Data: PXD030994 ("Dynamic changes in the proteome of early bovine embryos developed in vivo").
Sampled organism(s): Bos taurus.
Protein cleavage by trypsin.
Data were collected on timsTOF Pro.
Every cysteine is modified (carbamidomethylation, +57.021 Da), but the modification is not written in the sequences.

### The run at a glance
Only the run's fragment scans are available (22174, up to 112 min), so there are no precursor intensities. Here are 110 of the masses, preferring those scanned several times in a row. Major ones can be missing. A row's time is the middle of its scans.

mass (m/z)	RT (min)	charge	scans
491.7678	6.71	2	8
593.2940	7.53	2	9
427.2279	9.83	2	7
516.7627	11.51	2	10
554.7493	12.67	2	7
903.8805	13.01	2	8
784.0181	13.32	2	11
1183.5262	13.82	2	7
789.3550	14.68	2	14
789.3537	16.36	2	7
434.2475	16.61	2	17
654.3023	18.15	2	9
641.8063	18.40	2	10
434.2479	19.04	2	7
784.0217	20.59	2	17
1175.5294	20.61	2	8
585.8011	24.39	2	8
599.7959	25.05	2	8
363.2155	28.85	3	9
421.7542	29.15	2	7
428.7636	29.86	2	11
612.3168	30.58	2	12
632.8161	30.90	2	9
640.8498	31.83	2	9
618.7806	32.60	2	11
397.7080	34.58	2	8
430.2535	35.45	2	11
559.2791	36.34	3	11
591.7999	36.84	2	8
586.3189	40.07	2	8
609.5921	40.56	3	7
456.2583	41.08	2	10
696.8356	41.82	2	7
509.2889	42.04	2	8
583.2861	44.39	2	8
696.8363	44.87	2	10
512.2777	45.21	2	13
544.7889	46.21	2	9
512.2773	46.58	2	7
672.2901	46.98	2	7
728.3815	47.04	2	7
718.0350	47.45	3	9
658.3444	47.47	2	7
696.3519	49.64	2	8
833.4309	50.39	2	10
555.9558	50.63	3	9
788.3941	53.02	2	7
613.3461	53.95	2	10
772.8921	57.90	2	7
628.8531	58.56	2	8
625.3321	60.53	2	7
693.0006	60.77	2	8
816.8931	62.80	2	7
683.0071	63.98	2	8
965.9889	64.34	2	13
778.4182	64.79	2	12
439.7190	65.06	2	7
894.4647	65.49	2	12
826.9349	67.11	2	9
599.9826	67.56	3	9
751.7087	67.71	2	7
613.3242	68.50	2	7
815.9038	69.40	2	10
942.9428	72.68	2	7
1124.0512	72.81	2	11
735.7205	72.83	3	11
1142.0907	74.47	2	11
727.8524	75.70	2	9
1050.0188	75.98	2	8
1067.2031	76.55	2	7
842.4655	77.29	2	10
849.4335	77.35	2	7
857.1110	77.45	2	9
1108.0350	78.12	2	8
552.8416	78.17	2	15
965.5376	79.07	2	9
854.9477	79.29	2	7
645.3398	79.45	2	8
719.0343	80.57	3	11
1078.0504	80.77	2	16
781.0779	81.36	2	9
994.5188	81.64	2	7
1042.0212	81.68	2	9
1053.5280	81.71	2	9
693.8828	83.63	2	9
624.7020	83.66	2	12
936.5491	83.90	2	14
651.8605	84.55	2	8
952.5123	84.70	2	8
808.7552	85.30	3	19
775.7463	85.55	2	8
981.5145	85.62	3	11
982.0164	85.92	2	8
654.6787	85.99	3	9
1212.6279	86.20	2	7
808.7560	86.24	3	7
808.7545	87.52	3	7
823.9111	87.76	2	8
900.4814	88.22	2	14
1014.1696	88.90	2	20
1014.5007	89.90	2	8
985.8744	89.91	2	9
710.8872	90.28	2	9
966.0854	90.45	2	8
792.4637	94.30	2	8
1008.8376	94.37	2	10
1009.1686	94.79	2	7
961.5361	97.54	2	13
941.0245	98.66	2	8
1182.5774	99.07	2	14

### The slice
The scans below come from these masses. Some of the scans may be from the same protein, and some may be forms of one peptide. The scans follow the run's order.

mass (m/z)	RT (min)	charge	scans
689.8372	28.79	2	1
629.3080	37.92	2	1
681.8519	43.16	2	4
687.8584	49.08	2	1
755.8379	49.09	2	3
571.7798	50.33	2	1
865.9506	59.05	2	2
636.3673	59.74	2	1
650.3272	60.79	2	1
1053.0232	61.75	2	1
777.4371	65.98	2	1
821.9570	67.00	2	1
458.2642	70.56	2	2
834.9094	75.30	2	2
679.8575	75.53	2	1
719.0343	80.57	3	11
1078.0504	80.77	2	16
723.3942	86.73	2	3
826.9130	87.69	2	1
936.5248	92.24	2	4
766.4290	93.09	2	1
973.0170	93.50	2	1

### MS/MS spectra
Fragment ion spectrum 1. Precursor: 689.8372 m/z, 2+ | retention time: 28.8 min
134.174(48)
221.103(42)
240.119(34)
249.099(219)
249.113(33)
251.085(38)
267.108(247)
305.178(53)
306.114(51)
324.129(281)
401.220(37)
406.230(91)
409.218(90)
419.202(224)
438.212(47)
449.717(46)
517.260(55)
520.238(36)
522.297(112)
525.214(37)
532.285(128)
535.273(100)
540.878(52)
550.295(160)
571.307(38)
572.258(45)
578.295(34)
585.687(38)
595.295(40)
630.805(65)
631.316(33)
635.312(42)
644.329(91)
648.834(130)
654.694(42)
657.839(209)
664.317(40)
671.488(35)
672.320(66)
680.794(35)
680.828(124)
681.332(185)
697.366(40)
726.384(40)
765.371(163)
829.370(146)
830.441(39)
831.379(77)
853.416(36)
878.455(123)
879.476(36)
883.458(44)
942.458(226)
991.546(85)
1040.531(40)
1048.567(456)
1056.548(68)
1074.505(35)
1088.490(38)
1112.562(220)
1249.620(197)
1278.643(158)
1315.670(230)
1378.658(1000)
Putative peptide: EHGLIFM[Oxidation]ETSAK (prob. 0.99)
Fragment annotation:
mz,ion
249.099,b2-H2O
267.108,b2
305.178,y3
306.114,b3-H2O
324.129,b3
406.230,y4
419.202,b4-H2O
517.260,y5-H2O
532.285,b5-H2O
535.273,y5
550.295,b5
572.258,b10-H2O 2+
657.839,prec-CH4SO 2+
680.828,prec-H2O 2+
681.332,prec-NH3 2+
697.366,b6
765.371,y7-CH4SO
829.370,y7
878.455,y8-CH4SO
942.458,y8
991.546,y9-CH4SO
1048.567,y10-CH4SO
1074.505,b9
1112.562,y10
1249.620,y11
1378.658,prec

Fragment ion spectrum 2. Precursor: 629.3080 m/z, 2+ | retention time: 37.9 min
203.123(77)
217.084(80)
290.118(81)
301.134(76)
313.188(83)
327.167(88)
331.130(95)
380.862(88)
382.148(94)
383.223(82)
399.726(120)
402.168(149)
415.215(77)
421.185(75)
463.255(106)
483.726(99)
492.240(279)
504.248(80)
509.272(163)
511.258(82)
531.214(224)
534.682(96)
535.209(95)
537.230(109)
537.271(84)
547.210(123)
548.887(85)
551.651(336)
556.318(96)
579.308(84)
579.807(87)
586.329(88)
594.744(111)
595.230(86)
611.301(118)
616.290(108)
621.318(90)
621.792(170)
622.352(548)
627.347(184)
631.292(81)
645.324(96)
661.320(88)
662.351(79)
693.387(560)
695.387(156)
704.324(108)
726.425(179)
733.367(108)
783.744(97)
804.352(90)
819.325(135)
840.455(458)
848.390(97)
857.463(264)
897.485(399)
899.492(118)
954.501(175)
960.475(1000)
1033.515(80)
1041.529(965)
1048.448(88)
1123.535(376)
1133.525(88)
Putative peptide: SESGGFAIQAYK (prob. 0.99)
Fragment annotation:
mz,ion
217.084,b2
313.188,AIQ internal
492.240,y4-NH3
509.272,y4
547.210,b6-H2O
622.352,y5
693.387,y6
840.455,y7
897.485,y8
954.501,y9
1041.529,y10

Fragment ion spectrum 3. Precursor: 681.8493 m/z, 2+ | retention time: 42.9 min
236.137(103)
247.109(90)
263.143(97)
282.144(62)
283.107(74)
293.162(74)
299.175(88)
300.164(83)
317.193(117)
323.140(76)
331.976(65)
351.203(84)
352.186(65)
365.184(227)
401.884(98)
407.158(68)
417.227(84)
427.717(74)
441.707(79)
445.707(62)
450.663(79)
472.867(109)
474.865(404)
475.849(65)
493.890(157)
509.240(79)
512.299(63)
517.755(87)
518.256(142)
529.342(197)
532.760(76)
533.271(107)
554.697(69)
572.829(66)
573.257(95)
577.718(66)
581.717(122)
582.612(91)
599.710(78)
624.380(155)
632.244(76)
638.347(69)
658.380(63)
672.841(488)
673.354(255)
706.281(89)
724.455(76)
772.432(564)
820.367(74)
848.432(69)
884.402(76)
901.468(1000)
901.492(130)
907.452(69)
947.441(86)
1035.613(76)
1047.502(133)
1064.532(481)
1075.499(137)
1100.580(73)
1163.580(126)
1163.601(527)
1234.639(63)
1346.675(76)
Putative peptide: QAVYENELVAAR (prob. 0.99)
Fragment annotation:
mz,ion
282.144,b3-NH3
299.175,b3
300.164,y3-NH3
317.193,y3
529.342,y5
573.257,b5-H2O
658.380,y6
672.841,prec-H2O 2+
772.432,y7
901.468,y8
947.441,b8
1047.502,y9-NH3
1064.532,y9
1163.601,y10
1234.639,y11

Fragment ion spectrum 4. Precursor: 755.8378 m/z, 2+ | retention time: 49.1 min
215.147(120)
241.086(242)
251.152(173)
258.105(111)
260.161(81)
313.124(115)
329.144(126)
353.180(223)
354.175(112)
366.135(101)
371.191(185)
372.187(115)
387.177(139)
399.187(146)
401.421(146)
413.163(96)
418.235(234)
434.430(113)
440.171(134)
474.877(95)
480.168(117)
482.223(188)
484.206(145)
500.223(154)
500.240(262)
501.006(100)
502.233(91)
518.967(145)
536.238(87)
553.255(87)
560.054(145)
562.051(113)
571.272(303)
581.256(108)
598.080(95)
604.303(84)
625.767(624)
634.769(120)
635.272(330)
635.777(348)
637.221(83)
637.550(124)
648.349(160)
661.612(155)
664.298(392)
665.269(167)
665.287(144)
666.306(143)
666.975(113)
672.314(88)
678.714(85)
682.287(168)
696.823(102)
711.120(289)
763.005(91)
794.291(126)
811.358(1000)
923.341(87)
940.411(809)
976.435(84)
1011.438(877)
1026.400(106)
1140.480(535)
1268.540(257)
Putative peptide: EIQEAEFMDEAAK (prob. 0.99)
Fragment annotation:
mz,ion
258.105,QE internal
329.144,QEA internal
353.180,b3-H2O
371.191,b3
418.235,y4
482.223,b4-H2O
500.240,b4
553.255,b5-H2O
571.272,b5
625.767,y11-H2O 2+
634.769,y11 2+
664.298,y6
811.358,y7
940.411,y8
1011.438,y9
1140.480,y10
1268.540,y11

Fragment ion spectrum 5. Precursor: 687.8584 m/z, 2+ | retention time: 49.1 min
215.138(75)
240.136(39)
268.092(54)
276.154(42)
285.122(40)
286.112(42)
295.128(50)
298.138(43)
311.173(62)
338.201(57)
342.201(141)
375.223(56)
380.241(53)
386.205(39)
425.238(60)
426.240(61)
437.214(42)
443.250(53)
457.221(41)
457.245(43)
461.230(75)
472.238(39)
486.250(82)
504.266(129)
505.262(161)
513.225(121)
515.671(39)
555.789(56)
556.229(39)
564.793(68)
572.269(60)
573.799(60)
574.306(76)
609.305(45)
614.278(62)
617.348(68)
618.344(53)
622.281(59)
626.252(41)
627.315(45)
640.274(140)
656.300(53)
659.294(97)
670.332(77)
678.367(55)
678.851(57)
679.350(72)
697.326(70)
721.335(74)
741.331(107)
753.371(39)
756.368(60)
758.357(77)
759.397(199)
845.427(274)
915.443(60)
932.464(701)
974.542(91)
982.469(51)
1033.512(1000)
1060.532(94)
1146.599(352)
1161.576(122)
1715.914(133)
Putative peptide: DILTSNNIEVEK (prob. 0.99)
Fragment annotation:
mz,ion
215.138,LT internal
276.154,y2
342.201,b3
375.223,y3
425.238,b4-H2O
443.250,b4
486.250,y4-H2O
504.266,y4
564.793,y10-H2O 2+
573.799,y10 2+
574.306,y10 2+ isotope
617.348,y5
678.851,prec-H2O 2+
679.350,prec-NH3 2+
741.331,b7-NH3
758.357,b7
845.427,y7
915.443,y8-NH3
932.464,y8
982.469,b9-H2O
1033.512,y9
1146.599,y10

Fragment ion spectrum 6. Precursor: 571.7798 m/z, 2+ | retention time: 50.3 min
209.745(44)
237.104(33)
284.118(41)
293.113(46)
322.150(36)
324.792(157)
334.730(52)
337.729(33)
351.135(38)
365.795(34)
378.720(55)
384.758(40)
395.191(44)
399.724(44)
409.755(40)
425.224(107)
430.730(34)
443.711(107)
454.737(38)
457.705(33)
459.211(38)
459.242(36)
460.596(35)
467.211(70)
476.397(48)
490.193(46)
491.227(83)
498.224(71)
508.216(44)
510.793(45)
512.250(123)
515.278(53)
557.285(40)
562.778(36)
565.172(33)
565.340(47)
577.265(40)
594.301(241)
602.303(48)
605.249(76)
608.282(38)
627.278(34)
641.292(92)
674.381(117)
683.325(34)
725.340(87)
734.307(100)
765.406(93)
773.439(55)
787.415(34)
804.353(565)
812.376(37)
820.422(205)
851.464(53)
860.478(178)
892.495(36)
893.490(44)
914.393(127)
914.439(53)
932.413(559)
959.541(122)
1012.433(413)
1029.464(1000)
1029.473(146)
Putative peptide: LPQYESFMK (prob. 0.99)
Fragment annotation:
mz,ion
425.224,y3
457.705,y7-H2O 2+
512.250,y4
562.778,prec-H2O 2+
605.249,PQYES internal
641.292,y5
804.353,y6
932.413,y7
1012.433,y8-NH3
1029.473,y8

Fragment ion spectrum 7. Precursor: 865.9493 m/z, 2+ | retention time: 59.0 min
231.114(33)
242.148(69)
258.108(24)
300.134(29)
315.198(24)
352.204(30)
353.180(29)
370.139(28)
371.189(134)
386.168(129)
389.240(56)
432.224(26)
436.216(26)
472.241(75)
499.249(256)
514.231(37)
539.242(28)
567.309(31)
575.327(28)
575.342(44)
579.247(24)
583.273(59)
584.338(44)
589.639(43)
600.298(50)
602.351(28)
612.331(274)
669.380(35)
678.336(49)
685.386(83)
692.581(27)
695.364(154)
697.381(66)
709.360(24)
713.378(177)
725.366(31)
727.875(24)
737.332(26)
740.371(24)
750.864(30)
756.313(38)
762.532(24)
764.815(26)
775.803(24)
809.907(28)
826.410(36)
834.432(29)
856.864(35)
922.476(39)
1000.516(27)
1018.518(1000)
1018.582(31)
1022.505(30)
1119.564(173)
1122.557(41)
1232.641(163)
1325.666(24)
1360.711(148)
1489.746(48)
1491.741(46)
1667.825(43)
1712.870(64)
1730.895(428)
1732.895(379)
Putative peptide: IQEQLTPSQMVSLEK (prob. 0.99)
Fragment annotation:
mz,ion
231.114,MV internal
242.148,b2
258.108,QE internal
353.180,b3-H2O
371.189,b3
386.168,QEQ internal
389.240,y3
499.249,b4
575.342,y5
584.338,a5
612.331,b5
685.386,a6
695.364,b6-H2O
713.378,b6
834.432,y7
1000.516,y9-H2O
1018.518,y9
1119.564,y10
1232.641,y11
1360.711,y12
1489.746,y13
1730.895,prec

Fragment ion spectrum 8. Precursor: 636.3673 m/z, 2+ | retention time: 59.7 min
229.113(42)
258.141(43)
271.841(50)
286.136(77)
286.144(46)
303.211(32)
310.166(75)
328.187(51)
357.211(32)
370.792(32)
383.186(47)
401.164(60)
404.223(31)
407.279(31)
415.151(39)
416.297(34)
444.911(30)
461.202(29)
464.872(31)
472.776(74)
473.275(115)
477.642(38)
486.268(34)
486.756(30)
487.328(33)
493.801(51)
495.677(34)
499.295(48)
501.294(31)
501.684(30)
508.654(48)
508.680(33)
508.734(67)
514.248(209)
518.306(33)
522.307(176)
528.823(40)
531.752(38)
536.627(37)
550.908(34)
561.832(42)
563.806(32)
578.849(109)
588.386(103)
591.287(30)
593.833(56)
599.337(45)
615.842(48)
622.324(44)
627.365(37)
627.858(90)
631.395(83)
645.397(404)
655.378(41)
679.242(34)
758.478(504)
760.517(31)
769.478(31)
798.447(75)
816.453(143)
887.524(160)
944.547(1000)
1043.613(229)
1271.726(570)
Putative peptide: DLVGELGTAIRK (prob. 0.99)
Fragment annotation:
mz,ion
229.113,b2
286.136,VGE internal
303.211,y2
328.187,b3
416.297,y3
472.776,y9 2+
487.328,y4
514.248,b5
522.307,y10 2+
578.849,y11 2+
588.386,y5
627.365,prec-H2O 2+
627.858,prec-NH3 2+
645.397,y6
758.478,y7
887.524,y8
944.547,y9
1043.613,y10
1271.726,prec

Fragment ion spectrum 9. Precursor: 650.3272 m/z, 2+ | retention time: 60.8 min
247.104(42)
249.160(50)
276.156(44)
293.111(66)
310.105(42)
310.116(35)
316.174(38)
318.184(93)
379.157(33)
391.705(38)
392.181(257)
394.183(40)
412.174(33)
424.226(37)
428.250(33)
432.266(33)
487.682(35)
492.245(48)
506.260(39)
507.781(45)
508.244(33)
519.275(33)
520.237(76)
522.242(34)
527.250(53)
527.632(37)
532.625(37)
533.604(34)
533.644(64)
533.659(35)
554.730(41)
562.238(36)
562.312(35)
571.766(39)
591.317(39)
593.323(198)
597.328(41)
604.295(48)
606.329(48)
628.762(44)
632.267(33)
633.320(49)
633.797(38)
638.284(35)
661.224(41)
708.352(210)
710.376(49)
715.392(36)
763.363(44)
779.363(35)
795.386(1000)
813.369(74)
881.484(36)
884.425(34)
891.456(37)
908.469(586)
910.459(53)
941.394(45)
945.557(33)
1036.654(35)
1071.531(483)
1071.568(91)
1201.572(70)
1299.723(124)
Putative peptide: VEYLSDGFLEK (prob. 0.99)
Fragment annotation:
mz,ion
276.156,y2
293.111,EY internal
392.181,b3
519.275,y4-NH3
593.323,y5
708.352,y6
795.386,y7
908.469,y8
1071.531,y9

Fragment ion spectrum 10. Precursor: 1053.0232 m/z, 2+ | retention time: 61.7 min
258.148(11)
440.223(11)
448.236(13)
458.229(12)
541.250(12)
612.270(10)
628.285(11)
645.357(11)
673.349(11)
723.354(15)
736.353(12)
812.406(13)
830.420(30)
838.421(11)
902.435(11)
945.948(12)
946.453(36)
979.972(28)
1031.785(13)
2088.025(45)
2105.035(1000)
Putative peptide: TLSEQLSAITSTHTMEVEK (prob. 0.90)
Fragment annotation:
mz,ion
258.148,y2-H2O
541.250,b5-H2O
736.353,y6
812.406,b8-H2O
830.420,b8
902.435,y16 2+
945.948,y17 2+
979.972,b18 2+
2105.035,prec

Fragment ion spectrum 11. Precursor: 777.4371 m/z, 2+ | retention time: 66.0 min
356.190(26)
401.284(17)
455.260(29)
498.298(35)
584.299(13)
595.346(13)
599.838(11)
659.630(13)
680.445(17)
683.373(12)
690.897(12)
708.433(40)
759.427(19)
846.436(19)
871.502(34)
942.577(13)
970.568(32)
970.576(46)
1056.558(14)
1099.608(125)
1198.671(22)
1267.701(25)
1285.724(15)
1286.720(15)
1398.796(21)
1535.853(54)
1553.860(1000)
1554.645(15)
Putative peptide: LLRDPIYVEVSIH (prob. 0.99)
Fragment annotation:
mz,ion
356.190,y3
455.260,y4
498.298,b4
584.299,y5
595.346,b5
599.838,b10 2+
680.445,a6
683.373,y6
690.897,b12-H2O 2+
708.433,b6
846.436,y7
871.502,b7
942.577,a8
970.568,b8
1056.558,y9
1099.608,b9
1198.671,b10
1267.701,b11-H2O
1285.724,b11
1286.720,b11 isotope
1398.796,b12
1553.860,prec

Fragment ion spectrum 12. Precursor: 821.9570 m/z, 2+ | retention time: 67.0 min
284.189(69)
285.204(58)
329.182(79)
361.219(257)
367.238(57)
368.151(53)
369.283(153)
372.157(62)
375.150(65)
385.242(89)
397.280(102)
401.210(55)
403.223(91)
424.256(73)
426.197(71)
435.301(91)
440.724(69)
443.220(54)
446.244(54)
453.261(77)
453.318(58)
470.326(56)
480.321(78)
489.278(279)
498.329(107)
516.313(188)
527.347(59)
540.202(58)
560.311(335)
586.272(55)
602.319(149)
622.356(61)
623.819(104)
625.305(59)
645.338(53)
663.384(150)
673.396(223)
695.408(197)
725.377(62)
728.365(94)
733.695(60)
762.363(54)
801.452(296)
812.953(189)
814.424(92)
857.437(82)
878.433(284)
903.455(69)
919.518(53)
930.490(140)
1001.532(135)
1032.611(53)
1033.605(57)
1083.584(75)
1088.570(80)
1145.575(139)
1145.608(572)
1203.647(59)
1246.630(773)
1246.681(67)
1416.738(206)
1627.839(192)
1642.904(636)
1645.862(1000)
Putative peptide: LLGLTGSAEQIAQVSR (prob. 0.99)
Fragment annotation:
mz,ion
329.182,GLTG internal
361.219,y3
369.283,a4
385.242,LGLT internal
397.280,b4
480.321,b5-H2O
489.278,y4
498.329,b5
560.311,y5
623.819,y12 2+
673.396,y6
695.408,b8-H2O
801.452,y7
812.953,prec-H2O 2+
930.490,y8
1001.532,y9
1088.570,y10
1145.575,y11
1246.630,y12
1416.738,y14
1642.904,prec

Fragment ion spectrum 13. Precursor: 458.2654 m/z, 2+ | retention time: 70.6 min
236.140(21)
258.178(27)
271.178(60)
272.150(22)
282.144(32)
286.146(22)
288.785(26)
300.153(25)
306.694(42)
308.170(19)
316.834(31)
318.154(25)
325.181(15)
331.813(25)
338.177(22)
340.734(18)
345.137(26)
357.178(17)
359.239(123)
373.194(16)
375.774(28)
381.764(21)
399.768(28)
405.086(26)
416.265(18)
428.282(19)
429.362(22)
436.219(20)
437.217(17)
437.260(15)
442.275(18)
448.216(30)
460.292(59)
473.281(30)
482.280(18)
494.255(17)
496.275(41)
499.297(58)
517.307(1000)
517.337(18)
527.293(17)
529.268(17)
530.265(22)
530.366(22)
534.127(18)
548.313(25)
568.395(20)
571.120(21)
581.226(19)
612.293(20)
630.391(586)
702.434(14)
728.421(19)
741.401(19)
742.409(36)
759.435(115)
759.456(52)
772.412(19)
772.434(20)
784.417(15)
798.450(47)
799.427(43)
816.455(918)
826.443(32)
Putative peptide: VGELGTAIR (prob. 0.99)
Fragment annotation:
mz,ion
271.178,y2-NH3
282.144,GEL-H2O internal
300.153,GEL internal
306.694,y6-H2O 2+
357.178,GELG internal
359.239,y3
442.275,y4-H2O
499.297,y5-H2O
517.307,y5
630.391,y6
742.409,y7-NH3
759.435,y7
798.450,y8-H2O
799.427,y8-NH3
816.455,y8

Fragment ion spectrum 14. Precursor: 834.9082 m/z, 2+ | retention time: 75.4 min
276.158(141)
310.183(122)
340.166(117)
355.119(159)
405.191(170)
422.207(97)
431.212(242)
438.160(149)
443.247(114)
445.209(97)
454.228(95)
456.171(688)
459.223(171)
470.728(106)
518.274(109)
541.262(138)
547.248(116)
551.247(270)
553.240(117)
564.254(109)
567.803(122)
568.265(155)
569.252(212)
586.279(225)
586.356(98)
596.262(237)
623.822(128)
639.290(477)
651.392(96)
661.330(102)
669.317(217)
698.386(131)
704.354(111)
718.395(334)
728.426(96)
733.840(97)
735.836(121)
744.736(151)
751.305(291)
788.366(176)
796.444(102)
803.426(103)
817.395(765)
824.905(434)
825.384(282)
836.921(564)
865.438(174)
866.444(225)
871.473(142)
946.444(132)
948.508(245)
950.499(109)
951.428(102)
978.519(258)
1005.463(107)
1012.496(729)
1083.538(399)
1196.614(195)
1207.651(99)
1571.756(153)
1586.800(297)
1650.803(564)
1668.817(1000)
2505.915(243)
Putative peptide: QGADTLAFM[Oxidation]SLLEEK (prob. 0.99)
Fragment annotation:
mz,ion
276.158,y2
355.119,b4-NH3
405.191,y3
443.247,SLLE internal
456.171,b5-NH3
518.274,y4
568.265,b6-H2O
569.252,b6-NH3
586.279,b6
718.395,y6
733.840,y13-NH3 2+
865.438,y7
951.428,b9
1012.496,y8
1083.538,y9
1196.614,y10
1668.817,prec

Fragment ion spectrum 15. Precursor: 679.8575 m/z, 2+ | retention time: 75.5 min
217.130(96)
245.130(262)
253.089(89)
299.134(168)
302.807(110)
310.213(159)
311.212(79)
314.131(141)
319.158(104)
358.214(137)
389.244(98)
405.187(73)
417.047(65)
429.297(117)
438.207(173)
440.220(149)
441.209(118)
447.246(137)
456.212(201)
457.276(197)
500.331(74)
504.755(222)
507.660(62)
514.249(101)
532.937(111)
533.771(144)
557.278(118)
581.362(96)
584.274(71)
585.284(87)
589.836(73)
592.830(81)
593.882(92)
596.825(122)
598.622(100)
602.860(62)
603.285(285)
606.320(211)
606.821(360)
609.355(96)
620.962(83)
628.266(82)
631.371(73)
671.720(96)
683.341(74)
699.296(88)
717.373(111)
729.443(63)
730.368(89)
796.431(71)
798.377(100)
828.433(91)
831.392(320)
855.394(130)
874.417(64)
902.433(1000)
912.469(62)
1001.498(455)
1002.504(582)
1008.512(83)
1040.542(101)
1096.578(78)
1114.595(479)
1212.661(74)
Putative peptide: FPLVADLFHDGK (prob. 0.99)
Fragment annotation:
mz,ion
217.130,a2
245.130,b2
253.089,HD internal
319.158,y3
358.214,b3
438.207,y4-H2O
456.212,y4
457.276,b4
585.284,y5-H2O
603.285,y5
606.320,y11 2+
609.355,PLVADL internal
831.392,y7
902.433,y8
1001.498,y9
1040.542,b9
1096.578,y10-H2O
1114.595,y10

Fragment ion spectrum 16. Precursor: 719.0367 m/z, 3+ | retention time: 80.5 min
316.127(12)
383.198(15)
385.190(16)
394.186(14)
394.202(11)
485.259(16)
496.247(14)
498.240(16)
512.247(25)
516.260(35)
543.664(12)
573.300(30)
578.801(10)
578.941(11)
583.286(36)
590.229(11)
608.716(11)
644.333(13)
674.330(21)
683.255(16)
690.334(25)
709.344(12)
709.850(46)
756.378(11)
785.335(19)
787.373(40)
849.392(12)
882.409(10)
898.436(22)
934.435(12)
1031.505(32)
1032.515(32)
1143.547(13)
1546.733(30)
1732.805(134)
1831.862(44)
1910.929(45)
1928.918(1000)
Putative peptide: LIPVWEASDLPFPSHYQR (prob. 0.99)
Fragment annotation:
mz,ion
316.127,WE internal
385.190,y6-H2O 2+
394.202,y6 2+
512.247,PVWE internal
516.260,y8 2+
583.286,PVWEA internal
690.334,y5
709.344,y12 2+
787.373,y6
934.435,y7
1031.505,y8
1032.515,y8 isotope
1546.733,y13
1732.805,y14
1831.862,y15
1910.929,y16-H2O
1928.918,y16

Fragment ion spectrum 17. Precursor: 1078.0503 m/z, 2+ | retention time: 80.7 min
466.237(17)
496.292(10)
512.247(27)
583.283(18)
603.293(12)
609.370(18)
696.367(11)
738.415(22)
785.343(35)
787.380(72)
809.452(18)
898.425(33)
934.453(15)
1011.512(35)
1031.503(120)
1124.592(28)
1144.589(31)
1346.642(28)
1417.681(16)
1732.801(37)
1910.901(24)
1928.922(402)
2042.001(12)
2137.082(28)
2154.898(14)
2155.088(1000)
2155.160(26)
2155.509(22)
Same neutral mass as scan 16, in a different charge state and at about the same time. Recurring here: that scan's y6, y7, y8, y14 and y16.
Putative peptide: LIPVWEASDLPFPSHYQR (prob. 0.99)
Fragment annotation:
mz,ion
466.237,y3
496.292,IPVW internal
512.247,PVWE internal
583.283,PVWEA internal
603.293,y4
609.370,b5
738.415,b6
787.380,y6
809.452,b7
934.453,y7
1011.512,b9
1031.503,y8
1124.592,b10
1144.589,y9
1346.642,y11
1417.681,y12
1732.801,y14
1910.901,y16-H2O
1928.922,y16
2042.001,y17
2155.088,prec

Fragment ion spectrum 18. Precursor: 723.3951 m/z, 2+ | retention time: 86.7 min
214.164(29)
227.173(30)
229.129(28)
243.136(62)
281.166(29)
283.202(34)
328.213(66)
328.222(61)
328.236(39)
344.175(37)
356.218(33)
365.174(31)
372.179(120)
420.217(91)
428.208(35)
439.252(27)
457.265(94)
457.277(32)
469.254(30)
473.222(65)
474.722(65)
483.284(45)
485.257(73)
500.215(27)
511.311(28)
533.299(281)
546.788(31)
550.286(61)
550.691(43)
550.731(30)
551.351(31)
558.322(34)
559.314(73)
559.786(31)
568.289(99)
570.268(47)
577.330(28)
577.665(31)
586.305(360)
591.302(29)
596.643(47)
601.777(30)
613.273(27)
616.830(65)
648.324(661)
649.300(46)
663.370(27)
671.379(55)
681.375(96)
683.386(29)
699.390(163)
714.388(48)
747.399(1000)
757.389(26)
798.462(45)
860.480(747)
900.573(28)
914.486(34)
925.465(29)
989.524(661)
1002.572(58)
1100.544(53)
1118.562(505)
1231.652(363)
Putative peptide: TLLEEIVDISSAR (prob. 0.99)
Fragment annotation:
mz,ion
227.173,LL internal
229.129,y2-NH3
328.222,b3
356.218,LLE internal
420.217,y4
439.252,b4-H2O
457.265,b4
485.257,LLEE internal
533.299,y5
559.786,y10 2+
568.289,b5-H2O
586.305,b5
648.324,y6
681.375,b6-H2O
699.390,b6
714.388,prec-H2O 2+
747.399,y7
798.462,b7
860.480,y8
989.524,y9
1100.544,y10-H2O
1118.562,y10
1231.652,y11

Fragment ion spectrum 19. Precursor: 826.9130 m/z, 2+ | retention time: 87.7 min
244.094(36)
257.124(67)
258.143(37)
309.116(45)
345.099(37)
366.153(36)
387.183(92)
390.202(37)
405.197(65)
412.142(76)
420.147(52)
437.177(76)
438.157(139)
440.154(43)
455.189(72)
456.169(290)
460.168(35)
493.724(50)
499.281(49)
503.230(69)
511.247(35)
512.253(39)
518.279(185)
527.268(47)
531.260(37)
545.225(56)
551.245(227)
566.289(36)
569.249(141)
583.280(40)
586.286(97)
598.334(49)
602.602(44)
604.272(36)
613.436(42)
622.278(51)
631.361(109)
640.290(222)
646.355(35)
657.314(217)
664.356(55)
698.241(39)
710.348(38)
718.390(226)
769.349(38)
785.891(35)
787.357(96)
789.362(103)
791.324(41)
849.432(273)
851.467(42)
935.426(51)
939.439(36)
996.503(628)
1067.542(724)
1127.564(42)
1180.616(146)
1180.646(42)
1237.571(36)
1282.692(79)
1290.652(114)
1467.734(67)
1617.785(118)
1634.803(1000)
Against scan 14, the neutral mass is about 15.99 Da lighter. Recurring here: scan 14's b6, y3, y4 and y6. Shifted by that mass: that scan's b9 to 935.426, y7 to 849.432, y8 to 996.503, y9 to 1067.542, y10 to 1180.616.
Putative peptide: QGADTLAFMSLLEEK (prob. 0.99)
Fragment annotation:
mz,ion
257.124,b3
258.143,y2-H2O
387.183,y3-H2O
405.197,y3
455.189,b5-H2O
456.169,b5-NH3
518.279,y4
569.249,b6-NH3
586.286,b6
631.361,y5
640.290,b7-NH3
657.314,b7
718.390,y6
787.357,b8-NH3
849.432,y7
935.426,b9
996.503,y8
1067.542,y9
1180.616,y10
1467.734,y13

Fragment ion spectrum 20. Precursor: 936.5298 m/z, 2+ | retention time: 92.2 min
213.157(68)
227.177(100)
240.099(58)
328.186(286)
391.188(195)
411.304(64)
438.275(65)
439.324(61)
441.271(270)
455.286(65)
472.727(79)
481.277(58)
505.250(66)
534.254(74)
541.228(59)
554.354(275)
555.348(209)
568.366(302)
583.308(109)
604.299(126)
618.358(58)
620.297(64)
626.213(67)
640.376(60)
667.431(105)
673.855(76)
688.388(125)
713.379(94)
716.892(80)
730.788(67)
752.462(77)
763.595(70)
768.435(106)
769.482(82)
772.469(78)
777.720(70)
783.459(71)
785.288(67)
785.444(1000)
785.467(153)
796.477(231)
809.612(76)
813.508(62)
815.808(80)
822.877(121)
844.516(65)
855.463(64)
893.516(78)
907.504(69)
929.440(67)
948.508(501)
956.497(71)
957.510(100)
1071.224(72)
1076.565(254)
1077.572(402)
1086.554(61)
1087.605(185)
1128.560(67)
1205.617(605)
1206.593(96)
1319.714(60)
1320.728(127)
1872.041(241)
Putative peptide: VLDILLEQYPALITDR (prob. 0.99)
Fragment annotation:
mz,ion
213.157,b2
328.186,b3
391.188,y3
441.271,b4
455.286,LDIL internal
534.254,LEQY internal
554.354,b5
667.431,b6
688.388,y6
768.435,y7-NH3
785.444,y7
796.477,b7
907.504,b8-NH3
948.508,y8
1076.565,y9
1087.605,b9
1205.617,y10
1872.041,prec

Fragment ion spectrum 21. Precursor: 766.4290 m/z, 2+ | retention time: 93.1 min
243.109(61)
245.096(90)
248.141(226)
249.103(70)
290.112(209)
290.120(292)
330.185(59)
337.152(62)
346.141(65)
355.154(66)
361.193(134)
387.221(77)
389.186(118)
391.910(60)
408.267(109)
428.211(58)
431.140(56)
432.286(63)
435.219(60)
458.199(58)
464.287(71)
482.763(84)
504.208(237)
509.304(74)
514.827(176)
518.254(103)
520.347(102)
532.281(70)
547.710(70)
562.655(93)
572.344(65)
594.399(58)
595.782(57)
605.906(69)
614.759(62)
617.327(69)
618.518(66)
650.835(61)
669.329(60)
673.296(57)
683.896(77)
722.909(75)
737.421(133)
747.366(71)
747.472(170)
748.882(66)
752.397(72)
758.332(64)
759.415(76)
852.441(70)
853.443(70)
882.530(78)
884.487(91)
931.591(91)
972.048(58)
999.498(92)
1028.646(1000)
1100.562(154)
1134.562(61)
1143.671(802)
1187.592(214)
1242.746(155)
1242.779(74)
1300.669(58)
Putative peptide: SAMVDPAINLLFLK (prob. 0.99)
Fragment annotation:
mz,ion
290.120,b3
346.141,MVD internal
389.186,b4
504.208,b5
509.304,PAINL internal
514.827,y9 2+
520.347,y4
572.344,y10 2+
722.909,y13 2+
747.472,y6
931.591,y8
1028.646,y9
1143.671,y10
1242.746,y11

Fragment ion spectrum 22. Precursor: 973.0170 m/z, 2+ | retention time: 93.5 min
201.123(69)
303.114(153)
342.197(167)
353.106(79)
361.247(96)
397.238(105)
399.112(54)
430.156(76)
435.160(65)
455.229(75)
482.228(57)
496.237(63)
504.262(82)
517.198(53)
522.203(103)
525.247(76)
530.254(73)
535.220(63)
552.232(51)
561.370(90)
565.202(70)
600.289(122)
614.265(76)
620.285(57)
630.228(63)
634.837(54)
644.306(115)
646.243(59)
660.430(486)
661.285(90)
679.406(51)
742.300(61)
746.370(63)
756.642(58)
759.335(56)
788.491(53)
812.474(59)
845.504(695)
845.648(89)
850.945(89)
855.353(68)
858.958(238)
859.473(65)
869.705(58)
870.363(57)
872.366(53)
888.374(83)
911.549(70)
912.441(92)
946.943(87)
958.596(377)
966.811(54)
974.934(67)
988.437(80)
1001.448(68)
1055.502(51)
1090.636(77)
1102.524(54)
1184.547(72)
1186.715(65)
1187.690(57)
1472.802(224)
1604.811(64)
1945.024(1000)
Putative peptide: EVLMGNDEVIGQVLSTLK (prob. 0.99)
Fragment annotation:
mz,ion
201.123,a2
303.114,MGN internal
342.197,b3
361.247,y3
455.229,b4-H2O
530.254,b5
561.370,y5
644.306,b6
660.430,y6
742.300,b7-NH3
759.335,b7
788.491,y7
845.504,y8
858.958,y16 2+
870.363,b8-H2O
888.374,b8
958.596,y9
1186.715,y11
1472.802,y14
1945.024,prec

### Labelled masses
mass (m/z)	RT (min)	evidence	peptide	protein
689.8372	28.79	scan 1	EHGLIFM[Oxidation]ETSAK	RAB2A
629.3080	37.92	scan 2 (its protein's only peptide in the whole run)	SESGGFAIQAYK	P33MONOX (rests on one peptide)
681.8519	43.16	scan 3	QAVYENELVAAR	ZP4
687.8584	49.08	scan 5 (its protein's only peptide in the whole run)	DILTSNNIEVEK	APOD (rests on one peptide)
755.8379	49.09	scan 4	EIQEAEFMDEAAK	EPB41L2
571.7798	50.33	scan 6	LPQYESFMK	FUCA1
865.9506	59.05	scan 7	IQEQLTPSQMVSLEK	TFAM
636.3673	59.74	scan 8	DLVGELGTAIRK	FUCA1
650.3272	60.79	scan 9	VEYLSDGFLEK	MYO5B
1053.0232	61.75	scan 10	TLSEQLSAITSTHTMEVEK	MYO5B
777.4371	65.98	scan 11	LLRDPIYVEVSIH	ZP4
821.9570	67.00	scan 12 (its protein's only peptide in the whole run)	LLGLTGSAEQIAQVSR	SCO2 (rests on one peptide)
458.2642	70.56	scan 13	VGELGTAIR	FUCA1
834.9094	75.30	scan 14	QGADTLAFM[Oxidation]SLLEEK	MTX1
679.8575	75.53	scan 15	FPLVADLFHDGK	MYO5B
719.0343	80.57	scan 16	LIPVWEASDLPFPSHYQR	ZP4
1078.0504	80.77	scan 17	LIPVWEASDLPFPSHYQR	ZP4
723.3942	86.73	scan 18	TLLEEIVDISSAR	COMMD8
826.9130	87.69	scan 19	QGADTLAFMSLLEEK	MTX1
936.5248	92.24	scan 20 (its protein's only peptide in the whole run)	VLDILLEQYPALITDR	TEX10 (rests on one peptide)
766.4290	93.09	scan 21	SAMVDPAINLLFLK	WTAP
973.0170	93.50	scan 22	EVLMGNDEVIGQVLSTLK	ATP6AP1

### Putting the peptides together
- Scans 3, 11, 16 and 17: 3 peptides of Zona pellucida sperm-binding protein 4 (ZP4, Q9BH11). These scans cover residues 252-263, 341-353 and 399-416 of its 534 residues.
- Scans 6, 8 and 13: 3 peptides of Tissue alpha-L-fucosidase (FUCA1, Q2KIM0). These scans cover residues 89-97 and 166-177 of its 468 residues.
- Scans 9, 10 and 15: 3 peptides of Unconventional myosin-Vb (MYO5B, A0A3Q1MKF2). These scans cover residues 557-567, 585-596 and 939-957 of its 1846 residues.